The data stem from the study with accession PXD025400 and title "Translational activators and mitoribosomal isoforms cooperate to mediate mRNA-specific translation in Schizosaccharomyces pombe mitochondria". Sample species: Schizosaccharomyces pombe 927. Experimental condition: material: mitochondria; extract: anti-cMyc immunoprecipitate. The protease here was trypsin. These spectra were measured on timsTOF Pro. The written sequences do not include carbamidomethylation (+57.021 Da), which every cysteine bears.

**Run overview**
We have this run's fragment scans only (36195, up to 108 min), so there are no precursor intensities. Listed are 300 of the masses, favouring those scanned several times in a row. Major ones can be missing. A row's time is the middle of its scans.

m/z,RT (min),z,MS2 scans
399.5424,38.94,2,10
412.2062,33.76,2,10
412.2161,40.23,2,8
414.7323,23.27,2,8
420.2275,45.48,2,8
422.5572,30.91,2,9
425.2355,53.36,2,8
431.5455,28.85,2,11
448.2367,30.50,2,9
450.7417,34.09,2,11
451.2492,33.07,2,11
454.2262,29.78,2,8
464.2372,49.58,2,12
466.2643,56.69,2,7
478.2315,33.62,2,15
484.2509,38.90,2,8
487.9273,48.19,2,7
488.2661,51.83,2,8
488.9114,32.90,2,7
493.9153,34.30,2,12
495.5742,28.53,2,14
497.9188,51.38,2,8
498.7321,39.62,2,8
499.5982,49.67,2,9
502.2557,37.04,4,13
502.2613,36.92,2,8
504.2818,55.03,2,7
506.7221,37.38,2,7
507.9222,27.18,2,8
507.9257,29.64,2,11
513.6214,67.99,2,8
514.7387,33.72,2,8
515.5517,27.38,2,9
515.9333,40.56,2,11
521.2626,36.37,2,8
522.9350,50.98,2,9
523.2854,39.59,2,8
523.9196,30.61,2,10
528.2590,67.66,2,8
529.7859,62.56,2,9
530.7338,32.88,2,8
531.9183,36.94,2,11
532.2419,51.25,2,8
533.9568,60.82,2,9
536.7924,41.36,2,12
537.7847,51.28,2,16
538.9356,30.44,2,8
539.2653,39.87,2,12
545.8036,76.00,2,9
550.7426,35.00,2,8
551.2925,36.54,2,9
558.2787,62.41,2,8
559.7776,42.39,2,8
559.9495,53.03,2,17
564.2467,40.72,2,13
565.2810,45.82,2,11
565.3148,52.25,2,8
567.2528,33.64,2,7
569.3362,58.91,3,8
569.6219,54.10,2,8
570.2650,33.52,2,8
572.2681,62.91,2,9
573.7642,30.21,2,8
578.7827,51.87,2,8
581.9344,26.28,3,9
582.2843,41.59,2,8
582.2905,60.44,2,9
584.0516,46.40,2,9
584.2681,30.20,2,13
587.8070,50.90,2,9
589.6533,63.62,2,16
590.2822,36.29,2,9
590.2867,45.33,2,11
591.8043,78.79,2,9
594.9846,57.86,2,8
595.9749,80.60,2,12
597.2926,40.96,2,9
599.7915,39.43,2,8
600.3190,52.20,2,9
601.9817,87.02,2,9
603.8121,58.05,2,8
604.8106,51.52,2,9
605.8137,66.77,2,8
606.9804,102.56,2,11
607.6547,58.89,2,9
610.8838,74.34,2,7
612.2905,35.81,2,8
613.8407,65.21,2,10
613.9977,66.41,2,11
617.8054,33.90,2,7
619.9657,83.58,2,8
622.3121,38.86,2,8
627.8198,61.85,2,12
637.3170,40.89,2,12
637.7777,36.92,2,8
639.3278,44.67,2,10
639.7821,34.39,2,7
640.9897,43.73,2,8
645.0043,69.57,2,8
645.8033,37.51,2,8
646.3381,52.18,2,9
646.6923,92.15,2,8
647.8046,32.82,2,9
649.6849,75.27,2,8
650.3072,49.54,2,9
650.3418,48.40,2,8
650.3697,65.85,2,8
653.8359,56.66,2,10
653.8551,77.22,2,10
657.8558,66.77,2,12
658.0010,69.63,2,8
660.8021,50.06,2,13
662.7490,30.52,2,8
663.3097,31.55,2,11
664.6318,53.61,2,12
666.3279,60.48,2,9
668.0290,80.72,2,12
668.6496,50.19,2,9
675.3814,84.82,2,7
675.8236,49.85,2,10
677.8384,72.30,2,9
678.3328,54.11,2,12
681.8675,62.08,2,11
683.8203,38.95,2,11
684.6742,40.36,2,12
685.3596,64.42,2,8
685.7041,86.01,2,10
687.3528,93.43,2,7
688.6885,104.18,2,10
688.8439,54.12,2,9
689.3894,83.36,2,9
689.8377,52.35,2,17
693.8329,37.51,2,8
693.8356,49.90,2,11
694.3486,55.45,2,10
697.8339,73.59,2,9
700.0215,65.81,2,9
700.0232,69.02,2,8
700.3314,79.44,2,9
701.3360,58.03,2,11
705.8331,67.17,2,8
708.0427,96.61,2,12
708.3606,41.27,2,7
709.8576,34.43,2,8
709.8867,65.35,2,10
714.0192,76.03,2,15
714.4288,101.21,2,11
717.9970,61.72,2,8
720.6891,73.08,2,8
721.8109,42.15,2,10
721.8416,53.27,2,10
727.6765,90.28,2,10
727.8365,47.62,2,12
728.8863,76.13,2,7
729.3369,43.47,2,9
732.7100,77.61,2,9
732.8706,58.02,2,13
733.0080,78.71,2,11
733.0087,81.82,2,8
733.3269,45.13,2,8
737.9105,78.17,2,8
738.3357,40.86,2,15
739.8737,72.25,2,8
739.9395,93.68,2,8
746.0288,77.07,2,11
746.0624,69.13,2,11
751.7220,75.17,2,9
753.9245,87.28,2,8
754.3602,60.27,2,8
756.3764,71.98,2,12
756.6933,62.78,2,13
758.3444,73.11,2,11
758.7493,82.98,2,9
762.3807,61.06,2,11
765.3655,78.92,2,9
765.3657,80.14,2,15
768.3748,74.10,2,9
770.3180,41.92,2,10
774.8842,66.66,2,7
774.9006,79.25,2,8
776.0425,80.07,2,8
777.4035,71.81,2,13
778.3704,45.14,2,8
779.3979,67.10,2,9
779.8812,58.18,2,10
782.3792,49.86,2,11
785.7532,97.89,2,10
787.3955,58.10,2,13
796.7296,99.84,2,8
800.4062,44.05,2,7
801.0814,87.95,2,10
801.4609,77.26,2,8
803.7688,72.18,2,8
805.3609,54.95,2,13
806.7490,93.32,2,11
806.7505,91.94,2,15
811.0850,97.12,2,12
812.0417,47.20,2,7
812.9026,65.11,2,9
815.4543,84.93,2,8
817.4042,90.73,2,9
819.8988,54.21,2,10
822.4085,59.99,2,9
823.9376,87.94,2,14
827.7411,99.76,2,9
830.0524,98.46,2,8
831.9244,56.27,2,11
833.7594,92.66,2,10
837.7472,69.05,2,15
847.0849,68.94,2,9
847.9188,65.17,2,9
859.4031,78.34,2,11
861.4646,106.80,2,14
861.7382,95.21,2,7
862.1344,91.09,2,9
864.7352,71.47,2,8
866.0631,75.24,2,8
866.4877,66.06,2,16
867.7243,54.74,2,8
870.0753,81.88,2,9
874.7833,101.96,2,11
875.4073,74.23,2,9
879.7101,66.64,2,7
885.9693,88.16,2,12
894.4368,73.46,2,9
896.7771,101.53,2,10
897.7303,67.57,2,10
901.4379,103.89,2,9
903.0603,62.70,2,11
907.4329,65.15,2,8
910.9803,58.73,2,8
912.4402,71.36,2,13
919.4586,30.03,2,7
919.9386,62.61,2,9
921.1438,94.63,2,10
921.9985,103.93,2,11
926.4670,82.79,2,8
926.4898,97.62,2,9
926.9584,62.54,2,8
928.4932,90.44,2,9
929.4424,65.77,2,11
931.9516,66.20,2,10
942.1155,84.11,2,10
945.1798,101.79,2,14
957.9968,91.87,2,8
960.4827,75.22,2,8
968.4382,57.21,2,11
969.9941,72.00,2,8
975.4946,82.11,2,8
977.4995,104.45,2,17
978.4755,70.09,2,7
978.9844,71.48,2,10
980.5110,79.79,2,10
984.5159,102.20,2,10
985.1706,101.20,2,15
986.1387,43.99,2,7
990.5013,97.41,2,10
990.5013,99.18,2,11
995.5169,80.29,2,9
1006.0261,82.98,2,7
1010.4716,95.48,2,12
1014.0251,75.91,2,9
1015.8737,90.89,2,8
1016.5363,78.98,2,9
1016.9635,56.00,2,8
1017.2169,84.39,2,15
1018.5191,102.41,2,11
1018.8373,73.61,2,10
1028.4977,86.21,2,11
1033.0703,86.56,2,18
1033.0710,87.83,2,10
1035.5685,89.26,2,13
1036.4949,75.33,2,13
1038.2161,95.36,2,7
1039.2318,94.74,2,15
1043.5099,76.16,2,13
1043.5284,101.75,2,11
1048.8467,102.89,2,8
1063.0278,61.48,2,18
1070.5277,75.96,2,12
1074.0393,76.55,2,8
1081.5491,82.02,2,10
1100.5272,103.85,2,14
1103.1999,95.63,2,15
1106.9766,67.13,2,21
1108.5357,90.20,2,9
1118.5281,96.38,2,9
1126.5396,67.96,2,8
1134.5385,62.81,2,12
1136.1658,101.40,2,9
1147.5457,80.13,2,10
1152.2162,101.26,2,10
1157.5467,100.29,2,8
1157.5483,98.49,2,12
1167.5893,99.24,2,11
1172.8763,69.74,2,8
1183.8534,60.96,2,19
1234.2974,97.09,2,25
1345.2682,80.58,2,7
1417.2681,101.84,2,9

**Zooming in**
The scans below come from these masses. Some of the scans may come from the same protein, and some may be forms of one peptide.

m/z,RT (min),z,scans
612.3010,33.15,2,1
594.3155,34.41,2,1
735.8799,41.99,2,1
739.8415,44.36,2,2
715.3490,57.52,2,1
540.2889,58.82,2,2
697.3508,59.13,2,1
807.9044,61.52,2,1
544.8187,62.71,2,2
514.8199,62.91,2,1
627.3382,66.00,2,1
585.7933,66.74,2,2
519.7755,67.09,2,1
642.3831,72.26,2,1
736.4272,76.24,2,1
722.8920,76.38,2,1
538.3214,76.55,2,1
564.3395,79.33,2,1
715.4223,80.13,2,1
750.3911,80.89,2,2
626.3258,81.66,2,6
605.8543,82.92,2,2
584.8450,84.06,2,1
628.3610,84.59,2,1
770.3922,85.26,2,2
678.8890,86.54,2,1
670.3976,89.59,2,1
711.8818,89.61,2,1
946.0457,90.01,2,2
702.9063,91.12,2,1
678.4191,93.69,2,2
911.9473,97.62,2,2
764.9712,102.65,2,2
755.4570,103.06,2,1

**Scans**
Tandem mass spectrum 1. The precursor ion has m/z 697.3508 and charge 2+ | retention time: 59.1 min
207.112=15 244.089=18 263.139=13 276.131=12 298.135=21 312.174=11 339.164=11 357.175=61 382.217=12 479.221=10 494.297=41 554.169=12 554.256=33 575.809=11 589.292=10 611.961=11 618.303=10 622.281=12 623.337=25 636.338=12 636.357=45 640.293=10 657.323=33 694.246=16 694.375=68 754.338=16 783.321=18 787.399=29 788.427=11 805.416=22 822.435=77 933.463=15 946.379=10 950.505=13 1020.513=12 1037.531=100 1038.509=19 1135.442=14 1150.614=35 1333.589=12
What each peak is:
  494.30 y4
  623.34 y5 +E
  694.38 y6 +A
  822.44 y7 +Q
  950.51 y8 +Q
  1037.53 y9 +S
  1150.61 y10 +I
  575.81 y10(2+)
  244.09 b2 +NE
  357.18 b3 +I
  805.42 y7-NH3
  933.46 y8-NH3
  1020.51 y9-NH3
  339.16 b3-H2O
  554.26 b5-H2O
  754.34 b7-NH3
Proposed peptide: NEISQQAELFSK
Assignment confidence: 99%
Source protein: eIF-2-alpha kinase activator gcn1 (gcn1, Q10105)

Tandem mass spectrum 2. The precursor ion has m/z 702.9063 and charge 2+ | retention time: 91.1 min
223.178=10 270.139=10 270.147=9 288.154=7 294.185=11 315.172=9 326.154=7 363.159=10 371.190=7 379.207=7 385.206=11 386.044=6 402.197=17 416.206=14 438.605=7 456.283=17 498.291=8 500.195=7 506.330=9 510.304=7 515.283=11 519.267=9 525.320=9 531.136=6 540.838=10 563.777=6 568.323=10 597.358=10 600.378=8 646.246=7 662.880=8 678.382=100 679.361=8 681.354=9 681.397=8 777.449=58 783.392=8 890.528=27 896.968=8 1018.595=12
What each peak is:
  294.19 y2 +FK
  506.33 y4 +LV
  678.38 y6 +GD
  777.45 y7 +V
  890.53 y8 +L
  1018.60 y9 +Q
  288.15 b3 +LSS
  515.28 b5 +VQ
  270.15 b3-H2O
  385.21 LVGD internal
  402.20 SSVQ internal
Proposed peptide: LSSVQLVGDLVFK
Assignment confidence: 99%
Source protein: eIF-2-alpha kinase activator gcn1 (gcn1, Q10105)

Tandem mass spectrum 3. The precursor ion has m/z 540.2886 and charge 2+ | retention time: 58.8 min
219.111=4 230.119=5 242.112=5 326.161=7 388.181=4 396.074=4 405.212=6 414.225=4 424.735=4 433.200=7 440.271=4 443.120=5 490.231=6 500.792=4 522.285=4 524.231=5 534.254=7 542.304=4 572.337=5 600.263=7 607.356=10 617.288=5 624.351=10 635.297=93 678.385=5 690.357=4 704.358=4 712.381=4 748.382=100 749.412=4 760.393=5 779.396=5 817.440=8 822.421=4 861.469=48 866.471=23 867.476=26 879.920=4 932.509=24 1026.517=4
What each peak is:
  405.21 y3 +ETR
  534.25 y4 +E
  635.30 y5 +T
  748.38 y6 +I
  861.47 y7 +I
  932.51 y8 +A
  219.11 b2 +FA
  388.18 y3-NH3
  617.29 y5-H2O
Proposed peptide: FAIITEETR
Assignment confidence: 99%
Source protein: Alcohol dehydrogenase 4 (adh4, Q09669)

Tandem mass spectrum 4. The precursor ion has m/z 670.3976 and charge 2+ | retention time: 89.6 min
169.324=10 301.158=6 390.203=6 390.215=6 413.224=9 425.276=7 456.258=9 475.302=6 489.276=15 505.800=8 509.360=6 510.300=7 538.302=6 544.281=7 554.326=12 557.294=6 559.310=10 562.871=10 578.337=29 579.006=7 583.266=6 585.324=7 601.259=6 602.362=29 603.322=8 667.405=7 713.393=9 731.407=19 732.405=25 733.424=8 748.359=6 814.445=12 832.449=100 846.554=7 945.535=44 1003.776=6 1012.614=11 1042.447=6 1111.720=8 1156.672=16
What each peak is:
  489.28 y5
  602.36 y6 +L
  731.41 y7 +E
  832.45 y8 +T
  945.54 y9 +I
  578.34 y11(2+) +PI
  713.39 y7-H2O
  814.45 y8-H2O
  425.28 PIIT internal
  667.41 PIITEL internal
Proposed peptide: LAPIITELVSGAR
Assignment confidence: 99%
Source protein: eIF-2-alpha kinase activator gcn1 (gcn1, Q10105)

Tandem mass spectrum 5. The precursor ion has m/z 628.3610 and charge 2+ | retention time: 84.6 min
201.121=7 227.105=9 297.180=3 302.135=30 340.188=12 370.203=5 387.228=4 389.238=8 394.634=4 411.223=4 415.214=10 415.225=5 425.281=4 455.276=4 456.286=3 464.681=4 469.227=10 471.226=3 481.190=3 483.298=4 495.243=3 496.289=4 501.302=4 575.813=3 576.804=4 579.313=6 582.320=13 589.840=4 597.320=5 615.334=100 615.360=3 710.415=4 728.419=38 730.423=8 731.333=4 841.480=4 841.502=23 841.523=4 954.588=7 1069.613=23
What each peak is:
  389.24 y3 +LEK
  615.33 y5 +PE
  728.42 y6 +L
  841.50 y7 +L
  954.59 y8 +L
  1069.61 y9 +D
  302.14 b3 +SVD
  415.21 b4 +L
  597.32 y5-H2O
  710.42 y6-H2O
  340.19 LPE internal
  469.23 PELE internal
Proposed peptide: SVDLLLPELEK
Assignment confidence: 99%
Source protein: eIF-2-alpha kinase activator gcn1 (gcn1, Q10105)

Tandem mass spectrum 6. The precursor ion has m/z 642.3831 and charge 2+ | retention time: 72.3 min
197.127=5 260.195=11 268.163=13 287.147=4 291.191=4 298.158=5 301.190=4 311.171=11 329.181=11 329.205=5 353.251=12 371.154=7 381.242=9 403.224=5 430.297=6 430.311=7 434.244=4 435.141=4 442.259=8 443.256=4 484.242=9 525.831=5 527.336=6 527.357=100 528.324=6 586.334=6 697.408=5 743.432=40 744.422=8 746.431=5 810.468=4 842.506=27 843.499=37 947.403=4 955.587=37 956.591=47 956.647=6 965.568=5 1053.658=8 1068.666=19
What each peak is:
  260.20 y2 +IK
  430.30 y4 +GI
  527.36 y5 +P
  743.43 y7 +TD
  842.51 y8 +V
  955.59 y9 +I
  1068.67 y10 +L
  329.18 b3 +NTL
  442.26 b4 +I
  525.83 y10-H2O(2+)
  311.17 b3-H2O
  301.19 a3
  371.15 TDPG internal
Proposed peptide: NTLIVTDPGIIK
Assignment confidence: 99%
Source protein: Alcohol dehydrogenase 4 (adh4, Q09669)

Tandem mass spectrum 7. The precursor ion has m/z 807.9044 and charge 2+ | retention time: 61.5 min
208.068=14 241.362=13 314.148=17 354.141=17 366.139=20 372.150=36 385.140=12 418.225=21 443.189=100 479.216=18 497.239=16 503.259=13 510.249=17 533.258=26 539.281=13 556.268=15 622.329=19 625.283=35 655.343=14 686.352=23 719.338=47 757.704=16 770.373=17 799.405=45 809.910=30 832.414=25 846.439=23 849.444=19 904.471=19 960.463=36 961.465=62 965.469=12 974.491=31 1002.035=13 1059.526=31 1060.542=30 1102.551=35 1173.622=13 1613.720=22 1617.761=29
What each peak is:
  418.23 y4
  533.26 y5 +D
  960.46 y9
  1059.53 y10 +V
  622.33 y12(2+) +AL
  686.35 y13(2+) +Q
  372.15 b3 +DQQ
  443.19 b4 +A
  556.27 b5 +L
  655.34 b6 +V
  770.37 b7 +D
  354.14 b3-H2O
  799.41 parent-NH3(2+)
Proposed peptide: DQQALVDAQLDAEAK
Assignment confidence: 99%
Source protein: eIF-2-alpha kinase activator gcn1 (gcn1, Q10105)

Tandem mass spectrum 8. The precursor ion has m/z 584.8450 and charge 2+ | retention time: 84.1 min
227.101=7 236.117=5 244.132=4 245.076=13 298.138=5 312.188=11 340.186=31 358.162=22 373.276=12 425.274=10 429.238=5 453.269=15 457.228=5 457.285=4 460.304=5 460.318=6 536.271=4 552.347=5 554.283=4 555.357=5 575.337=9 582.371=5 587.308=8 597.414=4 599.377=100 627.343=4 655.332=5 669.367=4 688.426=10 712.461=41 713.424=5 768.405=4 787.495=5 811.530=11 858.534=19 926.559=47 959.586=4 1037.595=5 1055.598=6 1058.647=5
What each peak is:
  599.38 y5
  712.46 y6 +L
  811.53 y7 +V
  926.56 y8 +D
  1055.60 y9 +E
  358.16 b3 +LED
  457.23 b4 +V
  1037.60 y9-H2O
  429.24 a4
  227.10 PE internal
  245.08 ED internal
  340.19 LPE internal
  453.27 LPEI internal
Proposed peptide: LEDVLPEILK
Assignment confidence: 99%
Source protein: eIF-2-alpha kinase activator gcn1 (gcn1, Q10105)

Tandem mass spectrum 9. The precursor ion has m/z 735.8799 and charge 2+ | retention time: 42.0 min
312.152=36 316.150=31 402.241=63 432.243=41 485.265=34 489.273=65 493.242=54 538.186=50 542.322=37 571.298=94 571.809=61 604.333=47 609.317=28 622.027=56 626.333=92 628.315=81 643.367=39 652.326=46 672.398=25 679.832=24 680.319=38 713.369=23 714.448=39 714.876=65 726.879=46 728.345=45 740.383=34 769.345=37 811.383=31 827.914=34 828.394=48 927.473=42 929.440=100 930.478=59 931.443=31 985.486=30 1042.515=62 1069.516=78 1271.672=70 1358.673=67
What each peak is:
  402.24 y3 +QVR
  489.27 y4 +S
  626.33 y5 +H
  713.37 y6 +S
  828.39 y7 +D
  929.44 y8 +T
  1042.52 y9 +L
  571.30 y10(2+) +V
  542.32 b5
  643.37 b6 +T
  1069.52 b10
  609.32 y5-NH3
  811.38 y7-NH3
  312.15 b3-H2O
  740.38 b7-H2O
  726.88 parent-H2O(2+)
  316.15 SEV internal
Proposed peptide: LSEVLTDSHSQVR
Assignment confidence: 99%
Source protein: eIF-2-alpha kinase activator gcn1 (gcn1, Q10105)

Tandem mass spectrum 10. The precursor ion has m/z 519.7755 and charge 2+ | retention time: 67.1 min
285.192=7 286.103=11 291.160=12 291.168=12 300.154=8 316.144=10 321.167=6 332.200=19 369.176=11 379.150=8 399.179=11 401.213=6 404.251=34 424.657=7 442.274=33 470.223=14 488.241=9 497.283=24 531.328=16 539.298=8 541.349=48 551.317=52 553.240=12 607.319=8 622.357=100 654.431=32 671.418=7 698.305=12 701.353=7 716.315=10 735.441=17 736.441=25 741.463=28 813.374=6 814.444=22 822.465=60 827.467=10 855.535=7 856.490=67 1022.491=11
What each peak is:
  291.17 y3 +GSK
  404.25 y4 +L
  551.32 y5 +F
  622.36 y6 +A
  735.44 y7 +L
  822.47 y8 +S
  488.24 b5
  286.10 b3-H2O
  470.22 b5-H2O
Proposed peptide: DTSLAFLGSK
Assignment confidence: 99%
Source protein: eIF-2-alpha kinase activator gcn1 (gcn1, Q10105)

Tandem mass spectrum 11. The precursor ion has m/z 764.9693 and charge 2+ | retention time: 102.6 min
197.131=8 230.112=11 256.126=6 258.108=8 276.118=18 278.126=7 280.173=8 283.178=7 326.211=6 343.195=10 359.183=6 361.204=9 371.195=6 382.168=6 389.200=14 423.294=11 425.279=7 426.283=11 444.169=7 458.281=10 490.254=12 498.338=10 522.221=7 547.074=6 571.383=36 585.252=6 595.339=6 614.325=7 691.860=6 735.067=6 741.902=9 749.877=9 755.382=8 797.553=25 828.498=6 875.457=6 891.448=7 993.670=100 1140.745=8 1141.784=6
What each peak is:
  571.38 y5
  797.55 y7 +LI
  993.67 y9 +PV
  1140.75 y10 +F
  276.12 b3 +SST
  389.20 b4 +I
  258.11 b3-H2O
  371.20 b4-H2O
  423.29 PVLI internal
  425.28 LIPT internal
Proposed peptide: SSTIFPVLIPTLIK
Assignment confidence: 90%
Source protein: eIF-2-alpha kinase activator gcn1 (gcn1, Q10105)

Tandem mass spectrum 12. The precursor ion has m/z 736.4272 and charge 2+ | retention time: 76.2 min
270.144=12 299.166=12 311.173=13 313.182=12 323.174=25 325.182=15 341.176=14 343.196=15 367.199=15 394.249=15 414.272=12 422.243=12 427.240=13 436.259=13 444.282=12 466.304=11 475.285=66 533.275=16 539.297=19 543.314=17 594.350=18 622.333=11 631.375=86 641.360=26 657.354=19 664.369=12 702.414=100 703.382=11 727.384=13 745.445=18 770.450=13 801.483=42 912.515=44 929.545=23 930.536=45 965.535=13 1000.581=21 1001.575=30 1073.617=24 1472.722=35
What each peak is:
  475.29 y4
  631.38 y6 +GV
  702.41 y7 +A
  801.48 y8 +V
  929.55 y9 +Q
  1000.58 y10 +A
  543.31 b6
  770.45 b8 +QV
  343.20 y7-NH3(2+)
  912.52 y9-NH3
  341.18 b4-H2O
Proposed peptide: ALSSLAQVAGVTLNK
Assignment confidence: 90%
Source protein: eIF-2-alpha kinase activator gcn1 (gcn1, Q10105)

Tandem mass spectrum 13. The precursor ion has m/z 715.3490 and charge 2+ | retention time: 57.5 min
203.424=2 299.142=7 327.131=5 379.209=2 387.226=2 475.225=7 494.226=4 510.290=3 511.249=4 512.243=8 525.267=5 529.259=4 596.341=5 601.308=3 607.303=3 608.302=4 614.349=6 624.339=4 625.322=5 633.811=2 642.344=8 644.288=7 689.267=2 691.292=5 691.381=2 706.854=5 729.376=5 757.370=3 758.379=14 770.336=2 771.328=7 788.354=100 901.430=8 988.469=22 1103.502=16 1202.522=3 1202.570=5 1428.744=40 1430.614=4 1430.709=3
What each peak is:
  475.23 y4
  691.29 y6 +TD
  788.35 y7 +P
  901.43 y8 +L
  988.47 y9 +S
  1103.50 y10 +D
  1202.57 y11 +V
  529.26 b5
  642.34 b6 +L
  770.34 y7-H2O
  771.33 y7-NH3
  511.25 b5-H2O
  512.24 b5-NH3
  624.34 b6-H2O
  625.32 b6-NH3
  614.35 a6
Proposed peptide: LNVDSLPTDANDR
Assignment confidence: 99%
Source protein: eIF-2-alpha kinase activator gcn1 (gcn1, Q10105)

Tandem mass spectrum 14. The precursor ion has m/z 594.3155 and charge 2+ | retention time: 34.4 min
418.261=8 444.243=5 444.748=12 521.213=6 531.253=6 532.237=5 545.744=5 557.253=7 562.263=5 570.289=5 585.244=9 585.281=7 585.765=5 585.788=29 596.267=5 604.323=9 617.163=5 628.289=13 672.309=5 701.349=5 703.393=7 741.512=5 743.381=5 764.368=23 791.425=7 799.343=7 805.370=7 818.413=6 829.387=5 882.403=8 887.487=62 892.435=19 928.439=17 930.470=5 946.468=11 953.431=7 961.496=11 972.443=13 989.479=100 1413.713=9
What each peak is:
  418.26 y4
  604.32 y6 +AD
  703.39 y7 +V
  887.49 y9 +PS
  444.24 y9(2+)
  928.44 b10
  557.25 PSVADS internal
Proposed peptide: DGKPSVADSAIK
Assignment confidence: 90%
Source protein: eIF-2-alpha kinase activator gcn1 (gcn1, Q10105)

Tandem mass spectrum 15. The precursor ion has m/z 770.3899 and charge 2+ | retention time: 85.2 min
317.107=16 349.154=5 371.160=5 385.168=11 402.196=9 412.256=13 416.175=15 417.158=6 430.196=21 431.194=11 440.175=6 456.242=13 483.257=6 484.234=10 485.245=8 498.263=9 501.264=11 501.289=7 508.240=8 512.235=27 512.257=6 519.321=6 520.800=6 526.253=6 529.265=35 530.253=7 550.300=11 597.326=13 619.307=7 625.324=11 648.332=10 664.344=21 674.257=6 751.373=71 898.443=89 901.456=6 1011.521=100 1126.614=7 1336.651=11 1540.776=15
What each peak is:
  550.30 y4
  664.34 y5 +N
  751.37 y6 +S
  898.44 y7 +F
  1011.52 y8 +L
  416.18 b4
  529.27 b5 +L
  1336.65 y11-NH3
  512.24 b5-NH3
  625.32 b6-NH3
  501.26 a5
  317.11 SDN internal
  349.15 FSN internal
  430.20 SDNL internal
Proposed peptide: VSDNLLFSNFVER
Assignment confidence: 99%
Source protein: eIF-2-alpha kinase activator gcn1 (gcn1, Q10105)

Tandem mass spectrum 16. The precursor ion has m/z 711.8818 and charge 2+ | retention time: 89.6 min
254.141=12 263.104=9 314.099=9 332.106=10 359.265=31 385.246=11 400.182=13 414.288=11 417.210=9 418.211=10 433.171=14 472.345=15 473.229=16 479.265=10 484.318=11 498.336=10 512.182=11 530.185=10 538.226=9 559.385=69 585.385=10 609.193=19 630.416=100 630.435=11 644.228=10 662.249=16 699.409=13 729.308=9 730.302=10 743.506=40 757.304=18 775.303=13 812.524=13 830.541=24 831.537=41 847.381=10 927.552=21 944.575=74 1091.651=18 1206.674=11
What each peak is:
  359.27 y3 +IVK
  472.35 y4 +L
  559.39 y5 +S
  630.42 y6 +A
  743.51 y7 +L
  830.54 y8 +S
  944.58 y9 +N
  1091.65 y10 +F
  1206.67 y11 +D
  332.11 b3 +ESD
  812.52 y8-H2O
  927.55 y9-NH3
  314.10 b3-H2O
  662.25 b6-H2O
  263.10 DF internal
  385.25 LASL internal
Proposed peptide: ESDFNSLASLIVK
Assignment confidence: 99%
Source protein: eIF-2-alpha kinase activator gcn1 (gcn1, Q10105)

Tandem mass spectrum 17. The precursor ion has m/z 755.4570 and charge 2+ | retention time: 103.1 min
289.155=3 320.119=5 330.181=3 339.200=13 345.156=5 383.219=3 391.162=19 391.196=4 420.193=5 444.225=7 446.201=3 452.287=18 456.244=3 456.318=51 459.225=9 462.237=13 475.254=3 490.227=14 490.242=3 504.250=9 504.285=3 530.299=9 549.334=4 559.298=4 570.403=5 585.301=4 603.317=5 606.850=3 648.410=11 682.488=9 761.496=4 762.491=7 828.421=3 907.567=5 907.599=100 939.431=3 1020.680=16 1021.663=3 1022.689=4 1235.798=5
What each peak is:
  456.32 y4
  682.49 y6 +LL
  907.60 y8 +PQ
  1020.68 y9 +L
  391.16 b4
  490.23 b5 +V
  603.32 b6 +L
  828.42 b8 +PQ
  585.30 b6-H2O
  462.24 a5
  339.20 LPQ internal
  452.29 LPQL internal
  475.25 FDVL internal
  648.41 PQLLPV internal
Proposed peptide: AGFDVLPQLLPVLK
Assignment confidence: 90%
Source protein: eIF-2-alpha kinase activator gcn1 (gcn1, Q10105)

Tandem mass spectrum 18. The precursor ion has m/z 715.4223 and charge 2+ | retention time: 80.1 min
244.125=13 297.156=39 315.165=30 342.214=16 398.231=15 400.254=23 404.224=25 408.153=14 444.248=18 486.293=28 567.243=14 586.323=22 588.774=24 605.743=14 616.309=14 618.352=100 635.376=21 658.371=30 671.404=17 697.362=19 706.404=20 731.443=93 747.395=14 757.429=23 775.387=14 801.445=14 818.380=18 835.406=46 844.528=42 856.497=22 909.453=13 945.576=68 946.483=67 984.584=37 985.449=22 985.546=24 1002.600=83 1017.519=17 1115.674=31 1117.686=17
What each peak is:
  404.22 y3 +QTR
  618.35 y5 +TL
  731.44 y6 +I
  844.53 y7 +L
  945.58 y8 +T
  1002.60 y9 +G
  1115.67 y10 +L
  244.13 b3 +AAT
  315.17 b4 +A
  586.32 b7 +LGT
  984.58 y9-H2O
  635.38 y12-H2O(2+)
  297.16 b4-H2O
  706.40 parent-H2O(2+)
  444.25 TLQT internal
Proposed peptide: AATALGTLITLQTR
Assignment confidence: 99%
Source protein: eIF-2-alpha kinase activator gcn1 (gcn1, Q10105)

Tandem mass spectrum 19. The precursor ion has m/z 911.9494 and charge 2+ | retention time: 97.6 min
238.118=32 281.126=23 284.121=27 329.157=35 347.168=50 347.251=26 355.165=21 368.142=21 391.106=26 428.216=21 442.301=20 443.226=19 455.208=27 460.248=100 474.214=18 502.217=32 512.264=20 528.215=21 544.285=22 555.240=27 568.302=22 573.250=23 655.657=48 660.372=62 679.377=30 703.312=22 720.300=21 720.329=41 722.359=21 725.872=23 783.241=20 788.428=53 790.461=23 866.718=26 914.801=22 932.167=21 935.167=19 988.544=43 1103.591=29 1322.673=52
What each peak is:
  347.17 y3 +GDR
  460.25 y4 +L
  660.37 y6 +SI
  788.43 y7 +Q
  988.54 y9 +SL
  725.87 y13(2+)
  502.22 b5
  573.25 b6 +A
  720.33 b7 +F
  329.16 y3-H2O
  443.23 y4-NH3
  284.12 b3-H2O
  355.17 b4-H2O
  555.24 b6-H2O
Proposed peptide: ETAAEAFDSLQSILGDR
Assignment confidence: 99%
Source protein: eIF-2-alpha kinase activator gcn1 (gcn1, Q10105)

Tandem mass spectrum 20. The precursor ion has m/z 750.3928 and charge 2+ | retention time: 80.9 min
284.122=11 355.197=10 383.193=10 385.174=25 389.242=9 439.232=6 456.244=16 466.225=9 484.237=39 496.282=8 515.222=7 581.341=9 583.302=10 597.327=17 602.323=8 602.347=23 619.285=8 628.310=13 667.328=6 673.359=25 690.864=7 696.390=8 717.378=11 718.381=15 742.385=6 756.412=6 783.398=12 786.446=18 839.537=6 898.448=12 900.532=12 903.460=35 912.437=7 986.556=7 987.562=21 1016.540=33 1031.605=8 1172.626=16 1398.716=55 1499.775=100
What each peak is:
  389.24 y3 +LEK
  602.35 y5 +NV
  717.38 y6 +D
  903.46 y7 +W
  1016.54 y8 +L
  1172.63 y10 +GV
  1398.72 y12 +PE
  385.17 b4
  484.24 b5 +V
  597.33 b6 +L
  783.40 b7 +W
  898.45 b8 +D
  690.86 y12-H2O(2+)
  466.23 b5-H2O
  456.24 a5
  1499.78 parent
  284.12 PEG internal
  383.19 PEGV internal
  515.22 WDNV internal
Proposed peptide: TPEGVLWDNVLEK
Assignment confidence: 99%
Source protein: eIF-2-alpha kinase activator gcn1 (gcn1, Q10105)

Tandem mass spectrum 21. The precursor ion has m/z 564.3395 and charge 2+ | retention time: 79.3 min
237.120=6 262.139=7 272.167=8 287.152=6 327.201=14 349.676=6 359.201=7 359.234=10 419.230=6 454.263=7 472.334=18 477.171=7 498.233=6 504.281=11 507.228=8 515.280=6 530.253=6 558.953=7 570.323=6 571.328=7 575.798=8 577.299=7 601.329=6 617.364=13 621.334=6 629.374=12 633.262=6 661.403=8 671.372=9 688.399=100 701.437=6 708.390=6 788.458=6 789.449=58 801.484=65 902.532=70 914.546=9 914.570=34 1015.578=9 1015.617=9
What each peak is:
  504.28 y4
  617.36 y5 +L
  688.40 y6 +A
  801.48 y7 +I
  914.57 y8 +L
  327.20 b3 +VNL
  671.37 y6-NH3
Proposed peptide: VNLIALSLER
Assignment confidence: 99%
Source protein: eIF-2-alpha kinase activator gcn1 (gcn1, Q10105)

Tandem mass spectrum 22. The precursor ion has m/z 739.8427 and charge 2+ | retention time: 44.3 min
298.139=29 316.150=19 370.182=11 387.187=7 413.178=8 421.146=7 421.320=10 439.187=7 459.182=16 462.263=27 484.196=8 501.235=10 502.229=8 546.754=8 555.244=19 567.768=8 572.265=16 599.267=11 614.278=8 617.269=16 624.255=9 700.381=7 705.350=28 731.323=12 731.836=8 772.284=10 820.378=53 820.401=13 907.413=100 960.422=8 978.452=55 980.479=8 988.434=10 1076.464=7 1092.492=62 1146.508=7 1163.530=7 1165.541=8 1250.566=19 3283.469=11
What each peak is:
  462.26 y4
  705.35 y6 +NE
  820.38 y7 +D
  907.41 y8 +S
  978.45 y9 +A
  1092.49 y10 +N
  546.75 y10(2+)
  1163.53 y11 +A
  1250.57 y12 +S
  316.15 b3 +DLS
  387.19 b4 +A
  501.24 b5 +N
  572.27 b6 +A
  960.42 y9-H2O
  1146.51 y11-NH3
  617.27 y12-NH3(2+)
  298.14 b3-H2O
  484.20 b5-NH3
  555.24 b6-NH3
  731.32 parent-NH3(2+)
Proposed peptide: DLSANASDNESLSR
Assignment confidence: 99%
Source protein: eIF-2-alpha kinase activator gcn1 (gcn1, Q10105)

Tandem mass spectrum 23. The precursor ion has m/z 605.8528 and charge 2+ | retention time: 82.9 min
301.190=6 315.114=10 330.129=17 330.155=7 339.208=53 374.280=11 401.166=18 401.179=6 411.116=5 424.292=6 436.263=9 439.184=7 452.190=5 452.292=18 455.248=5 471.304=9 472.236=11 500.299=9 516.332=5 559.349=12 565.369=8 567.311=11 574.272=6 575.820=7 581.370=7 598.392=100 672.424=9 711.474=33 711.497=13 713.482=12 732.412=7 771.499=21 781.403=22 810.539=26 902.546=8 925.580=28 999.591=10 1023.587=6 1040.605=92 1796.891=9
What each peak is:
  598.39 y5
  711.47 y6 +L
  810.54 y7 +V
  925.58 y8 +D
  1040.61 y9 +D
  401.17 b4
  581.37 y5-NH3
  1023.59 y9-NH3
  330.13 VDD internal
Proposed peptide: AVDDVLPQLLK
Assignment confidence: 99%
Source protein: eIF-2-alpha kinase activator gcn1 (gcn1, Q10105)

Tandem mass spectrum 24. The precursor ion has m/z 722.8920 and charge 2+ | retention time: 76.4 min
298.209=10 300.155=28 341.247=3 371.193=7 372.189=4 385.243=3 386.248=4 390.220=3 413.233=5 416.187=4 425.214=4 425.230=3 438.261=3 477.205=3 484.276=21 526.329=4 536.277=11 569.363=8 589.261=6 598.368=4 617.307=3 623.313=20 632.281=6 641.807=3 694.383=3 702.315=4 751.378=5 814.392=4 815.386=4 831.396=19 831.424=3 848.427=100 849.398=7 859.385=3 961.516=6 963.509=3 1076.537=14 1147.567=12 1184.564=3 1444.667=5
What each peak is:
  536.28 y5
  623.31 y6 +S
  751.38 y7 +Q
  848.43 y8 +P
  961.52 y9 +I
  1076.54 y10 +D
  1147.57 y11 +A
  298.21 b3 +ALL
  484.28 b5 +AD
  372.19 y4-NH3
  831.40 y8-NH3
  300.16 LAD internal
Proposed peptide: ALLADIPQSFGNAK
Assignment confidence: 99%
Source protein: eIF-2-alpha kinase activator gcn1 (gcn1, Q10105)

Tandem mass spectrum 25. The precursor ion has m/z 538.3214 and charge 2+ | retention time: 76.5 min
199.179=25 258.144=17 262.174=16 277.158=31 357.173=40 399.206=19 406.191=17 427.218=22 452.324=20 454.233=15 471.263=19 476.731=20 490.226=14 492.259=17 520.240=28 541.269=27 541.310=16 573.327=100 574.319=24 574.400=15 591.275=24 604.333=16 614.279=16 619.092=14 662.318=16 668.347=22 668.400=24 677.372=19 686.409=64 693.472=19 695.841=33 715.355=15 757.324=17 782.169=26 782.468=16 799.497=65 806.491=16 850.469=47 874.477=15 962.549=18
What each peak is:
  573.33 y5
  686.41 y6 +L
  799.50 y7 +L
  962.55 y8 +Y
  277.16 b2 +LY
  258.14 y2-H2O
  668.40 y6-H2O
  782.47 b7-H2O
  427.22 PSIE internal
Proposed peptide: LYLLPSIEK
Assignment confidence: 99%
Source protein: eIF-2-alpha kinase activator gcn1 (gcn1, Q10105)

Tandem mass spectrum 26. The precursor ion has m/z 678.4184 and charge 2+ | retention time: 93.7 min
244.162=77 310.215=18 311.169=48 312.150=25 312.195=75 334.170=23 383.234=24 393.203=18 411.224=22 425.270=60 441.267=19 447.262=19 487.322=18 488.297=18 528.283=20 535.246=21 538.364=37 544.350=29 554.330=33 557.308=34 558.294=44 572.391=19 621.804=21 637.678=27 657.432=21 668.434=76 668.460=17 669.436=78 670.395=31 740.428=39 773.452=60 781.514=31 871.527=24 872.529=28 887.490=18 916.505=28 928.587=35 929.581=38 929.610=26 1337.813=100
What each peak is:
  244.16 y2 +PK
  668.43 y6
  781.51 y7 +L
  928.59 y8 +F
  311.17 b3-H2O
  312.15 b3-NH3
  411.22 b4-NH3
  557.31 b5-H2O
  558.29 b5-NH3
  670.40 b6-H2O
  447.26 LSVF internal
Proposed peptide: QLSVFLPTIIPK
Assignment confidence: 90%
Source protein: eIF-2-alpha kinase activator gcn1 (gcn1, Q10105)

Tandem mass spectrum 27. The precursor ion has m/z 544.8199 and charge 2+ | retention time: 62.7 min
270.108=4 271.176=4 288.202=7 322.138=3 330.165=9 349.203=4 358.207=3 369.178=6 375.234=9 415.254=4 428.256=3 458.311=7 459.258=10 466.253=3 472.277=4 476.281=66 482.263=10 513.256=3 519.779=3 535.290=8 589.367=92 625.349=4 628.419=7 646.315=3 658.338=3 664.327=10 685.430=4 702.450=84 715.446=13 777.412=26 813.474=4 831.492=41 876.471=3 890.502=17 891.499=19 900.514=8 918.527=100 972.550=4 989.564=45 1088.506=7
What each peak is:
  288.20 y2 +LR
  375.23 y3 +S
  476.28 y4 +T
  589.37 y5 +I
  702.45 y6 +L
  831.49 y7 +E
  918.53 y8 +S
  989.56 y9 +A
  271.18 y2-NH3
  358.21 y3-NH3
  459.26 y4-NH3
  685.43 y6-NH3
  813.47 y7-H2O
  900.51 y8-H2O
  369.18 b4-H2O
  482.26 b5-H2O
  330.17 SEL internal
  415.25 LITS internal
Proposed peptide: VASELITSLR
Assignment confidence: 99%
Source protein: eIF-2-alpha kinase activator gcn1 (gcn1, Q10105)
Apparently also in the isolation window: AQILEWTTK, 2+, precursor 545.30. Ions: y4 535.29, y5 664.33, y6 777.41, y7 890.50

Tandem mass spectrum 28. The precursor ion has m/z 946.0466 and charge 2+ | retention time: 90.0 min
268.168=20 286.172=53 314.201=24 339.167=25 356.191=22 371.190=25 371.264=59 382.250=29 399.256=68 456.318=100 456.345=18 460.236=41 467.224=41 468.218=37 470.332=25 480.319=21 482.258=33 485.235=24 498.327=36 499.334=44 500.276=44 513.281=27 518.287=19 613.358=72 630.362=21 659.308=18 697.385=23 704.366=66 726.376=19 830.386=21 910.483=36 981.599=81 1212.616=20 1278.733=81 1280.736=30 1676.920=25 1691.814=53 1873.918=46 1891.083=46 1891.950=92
What each peak is:
  456.32 y4
  981.60 y9
  1278.73 y12 +PAE
  697.39 y13(2+) +D
  1676.92 y16 +AIV
  286.17 b3 +ITA
  399.26 b4 +I
  498.33 b5 +V
  613.36 b6 +D
  910.48 b9 +PAE
  268.17 b3-H2O
  480.32 b5-H2O
  371.26 a4
  470.33 a5
  1891.08 parent
Proposed peptide: ITAIVDPAEPESVIPVIK
Assignment confidence: 90%
Source protein: Probable hydroxyacylglutathione hydrolase glo2 (glo2, Q9UT36)

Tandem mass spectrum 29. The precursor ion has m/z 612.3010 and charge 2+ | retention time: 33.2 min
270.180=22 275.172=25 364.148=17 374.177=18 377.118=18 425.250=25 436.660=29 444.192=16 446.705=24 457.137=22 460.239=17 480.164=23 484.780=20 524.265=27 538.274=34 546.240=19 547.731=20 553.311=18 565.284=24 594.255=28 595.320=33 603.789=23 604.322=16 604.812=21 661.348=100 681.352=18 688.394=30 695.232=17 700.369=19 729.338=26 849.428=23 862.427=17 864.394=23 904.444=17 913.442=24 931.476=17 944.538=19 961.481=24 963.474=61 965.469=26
What each peak is:
  275.17 y2 +QK
  661.35 y6
  849.43 y8 +ST
  963.47 y9 +N
  444.19 b4-H2O
  603.79 parent-NH3(2+)
Proposed peptide: LM[Oxidation]NSTSLADQK
Assignment confidence: 90%
Source protein: eIF-2-alpha kinase activator gcn1 (gcn1, Q10105)

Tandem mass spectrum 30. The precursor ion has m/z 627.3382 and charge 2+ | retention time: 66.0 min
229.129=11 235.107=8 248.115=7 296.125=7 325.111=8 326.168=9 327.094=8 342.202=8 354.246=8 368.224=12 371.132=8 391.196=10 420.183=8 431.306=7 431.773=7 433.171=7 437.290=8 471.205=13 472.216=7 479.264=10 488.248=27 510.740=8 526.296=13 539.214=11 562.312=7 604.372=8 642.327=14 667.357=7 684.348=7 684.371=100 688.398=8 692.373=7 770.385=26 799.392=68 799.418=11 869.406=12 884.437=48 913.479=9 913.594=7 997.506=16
What each peak is:
  391.20 y3 +DTR
  488.25 y4 +P
  684.37 y6 +PV
  799.39 y7 +D
  342.20 b3 +EVL
  667.36 b6 +IDP
Proposed peptide: EVLIDPVPDTR
Assignment confidence: 99%
Source protein: eIF-2-alpha kinase activator gcn1 (gcn1, Q10105)
Apparently also in the isolation window: AALLNQYFANK, 2+, precursor 626.84. Ions: y4 479.26, y5 642.33, y6 770.39, y8 997.51

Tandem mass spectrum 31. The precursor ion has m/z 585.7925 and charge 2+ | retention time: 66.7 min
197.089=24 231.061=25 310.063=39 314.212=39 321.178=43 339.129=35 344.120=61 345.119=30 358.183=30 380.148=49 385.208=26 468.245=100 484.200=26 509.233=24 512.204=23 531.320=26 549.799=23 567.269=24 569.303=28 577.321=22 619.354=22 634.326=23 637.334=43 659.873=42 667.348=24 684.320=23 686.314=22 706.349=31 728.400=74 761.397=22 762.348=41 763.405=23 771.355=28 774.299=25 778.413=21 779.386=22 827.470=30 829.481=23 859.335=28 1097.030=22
What each peak is:
  321.18 y3 +SSK
  468.25 y4 +F
  728.40 y6 +FI
  827.47 y7 +V
  344.12 b3 +NND
  686.31 b6-NH3
Proposed peptide: NNDVFIFSSK
Assignment confidence: 90%
Source protein: eIF-2-alpha kinase activator gcn1 (gcn1, Q10105)

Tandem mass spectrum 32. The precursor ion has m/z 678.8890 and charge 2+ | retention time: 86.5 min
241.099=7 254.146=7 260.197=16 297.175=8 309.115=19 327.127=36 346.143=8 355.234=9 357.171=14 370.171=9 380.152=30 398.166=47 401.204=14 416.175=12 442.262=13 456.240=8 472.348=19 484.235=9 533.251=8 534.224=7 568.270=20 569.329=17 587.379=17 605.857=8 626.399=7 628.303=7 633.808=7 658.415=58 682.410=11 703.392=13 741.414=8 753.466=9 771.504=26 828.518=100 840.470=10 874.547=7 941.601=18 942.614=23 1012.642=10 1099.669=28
What each peak is:
  260.20 y2 +LK
  472.35 y4 +IV
  587.38 y5 +D
  658.42 y6 +A
  771.50 y7 +I
  828.52 y8 +G
  941.60 y9 +L
  1012.64 y10 +A
  1099.67 y11 +S
  416.18 b4
  605.86 y12-NH3(2+)
  327.13 b3-H2O
  398.17 b4-H2O
  568.27 b6-H2O
  355.23 ALGI internal
Proposed peptide: EQSALGIADIVLK
Assignment confidence: 99%
Source protein: eIF-2-alpha kinase activator gcn1 (gcn1, Q10105)

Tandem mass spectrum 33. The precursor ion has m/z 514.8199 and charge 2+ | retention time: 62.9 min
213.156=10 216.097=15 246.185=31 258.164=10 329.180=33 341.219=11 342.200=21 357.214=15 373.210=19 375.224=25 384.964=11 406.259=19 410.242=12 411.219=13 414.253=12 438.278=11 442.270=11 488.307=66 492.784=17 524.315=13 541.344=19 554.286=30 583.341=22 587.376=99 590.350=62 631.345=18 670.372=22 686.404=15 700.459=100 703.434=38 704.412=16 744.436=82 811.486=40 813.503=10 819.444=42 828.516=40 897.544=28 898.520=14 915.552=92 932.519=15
What each peak is:
  246.19 y2 +VK
  375.22 y3 +E
  488.31 y4 +L
  587.38 y5 +V
  700.46 y6 +L
  828.52 y7 +Q
  915.55 y8 +S
  329.18 b3 +ISQ
  442.27 b4 +L
  357.21 y3-H2O
  811.49 y7-NH3
  897.54 y8-H2O
  898.52 y8-NH3
  524.32 b5-NH3
  216.10 SQ internal
  341.22 QLV internal
  342.20 VLE internal
Proposed peptide: ISQLVLEVK
Assignment confidence: 99%
Source protein: Alcohol dehydrogenase 4 (adh4, Q09669)

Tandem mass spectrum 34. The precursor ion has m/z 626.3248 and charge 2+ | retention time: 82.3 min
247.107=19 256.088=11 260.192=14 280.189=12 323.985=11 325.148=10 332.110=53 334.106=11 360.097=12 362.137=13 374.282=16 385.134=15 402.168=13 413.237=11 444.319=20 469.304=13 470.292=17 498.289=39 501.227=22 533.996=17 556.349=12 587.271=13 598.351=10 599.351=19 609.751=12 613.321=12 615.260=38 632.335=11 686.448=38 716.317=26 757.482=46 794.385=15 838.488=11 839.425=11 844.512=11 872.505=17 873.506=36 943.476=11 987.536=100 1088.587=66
What each peak is:
  260.19 y2 +LK
  444.32 y4 +AL
  686.45 y6 +LE
  757.48 y7 +A
  872.51 y8 +D
  987.54 y9 +D
  1088.59 y10 +T
  247.11 b2-H2O
  362.14 b3-H2O
  332.11 TDD internal
Proposed peptide: YTDDALEALLK
Assignment confidence: 99%
Source protein: eIF-2-alpha kinase activator gcn1 (gcn1, Q10105)

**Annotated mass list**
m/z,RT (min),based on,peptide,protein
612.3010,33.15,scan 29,LM[Oxidation]NSTSLADQK,gcn1
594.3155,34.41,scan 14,DGKPSVADSAIK,gcn1
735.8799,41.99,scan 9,LSEVLTDSHSQVR,gcn1
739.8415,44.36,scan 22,DLSANASDNESLSR,gcn1
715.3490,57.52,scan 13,LNVDSLPTDANDR,gcn1
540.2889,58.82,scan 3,FAIITEETR,adh4
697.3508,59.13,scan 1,NEISQQAELFSK,gcn1
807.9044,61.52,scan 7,DQQALVDAQLDAEAK,gcn1
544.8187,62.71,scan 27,VASELITSLR,gcn1
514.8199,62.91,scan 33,ISQLVLEVK,adh4
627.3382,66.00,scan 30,EVLIDPVPDTR,gcn1
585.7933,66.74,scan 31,NNDVFIFSSK,gcn1
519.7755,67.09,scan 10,DTSLAFLGSK,gcn1
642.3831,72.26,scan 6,NTLIVTDPGIIK,adh4
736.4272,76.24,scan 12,ALSSLAQVAGVTLNK,gcn1
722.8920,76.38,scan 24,ALLADIPQSFGNAK,gcn1
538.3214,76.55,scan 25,LYLLPSIEK,gcn1
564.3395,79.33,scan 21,VNLIALSLER,gcn1
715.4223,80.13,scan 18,AATALGTLITLQTR,gcn1
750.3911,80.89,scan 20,TPEGVLWDNVLEK,gcn1
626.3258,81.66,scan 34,YTDDALEALLK,gcn1
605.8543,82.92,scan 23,AVDDVLPQLLK,gcn1
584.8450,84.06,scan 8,LEDVLPEILK,gcn1
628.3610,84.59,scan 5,SVDLLLPELEK,gcn1
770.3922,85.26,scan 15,VSDNLLFSNFVER,gcn1
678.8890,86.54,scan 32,EQSALGIADIVLK,gcn1
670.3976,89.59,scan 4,LAPIITELVSGAR,gcn1
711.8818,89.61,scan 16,ESDFNSLASLIVK,gcn1
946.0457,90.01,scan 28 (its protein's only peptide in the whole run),ITAIVDPAEPESVIPVIK,glo2 (rests on one peptide)
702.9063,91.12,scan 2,LSSVQLVGDLVFK,gcn1
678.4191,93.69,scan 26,QLSVFLPTIIPK,gcn1
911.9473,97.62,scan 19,ETAAEAFDSLQSILGDR,gcn1
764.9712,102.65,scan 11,SSTIFPVLIPTLIK,gcn1
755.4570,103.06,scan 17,AGFDVLPQLLPVLK,gcn1

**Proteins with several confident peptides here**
- Scans 1, 2, 4, 5, 7, 8, 9, 10, 11, 12, 13, 14, 15, 16, 17, 18, 19, 20, 21, 22, 23, 24, 25, 26, 27, 29, 30, 31, 32 and 34: 30 peptides of eIF-2-alpha kinase activator gcn1 (gcn1, Q10105). These scans cover residues 26-35, 159-170, 229-240, 276-284, 345-368, 411-423, 547-556, 580-592, 792-804, 841-855, 860-869, 1286-1298, 1369-1379, 1515-1539, 1575-1585, 1648-1658, 1716-1725, 1794-1804, 1815-1827, 1937-1950, 2004-2031, 2054-2067, 2077-2091, 2261-2273, 2348-2374 and 2509-2522 of its 2670 residues.
- Scans 3, 6 and 33: 3 peptides of Alcohol dehydrogenase 4 (adh4, Q09669). These scans cover residues 76-87, 192-200 and 366-374 of its 422 residues.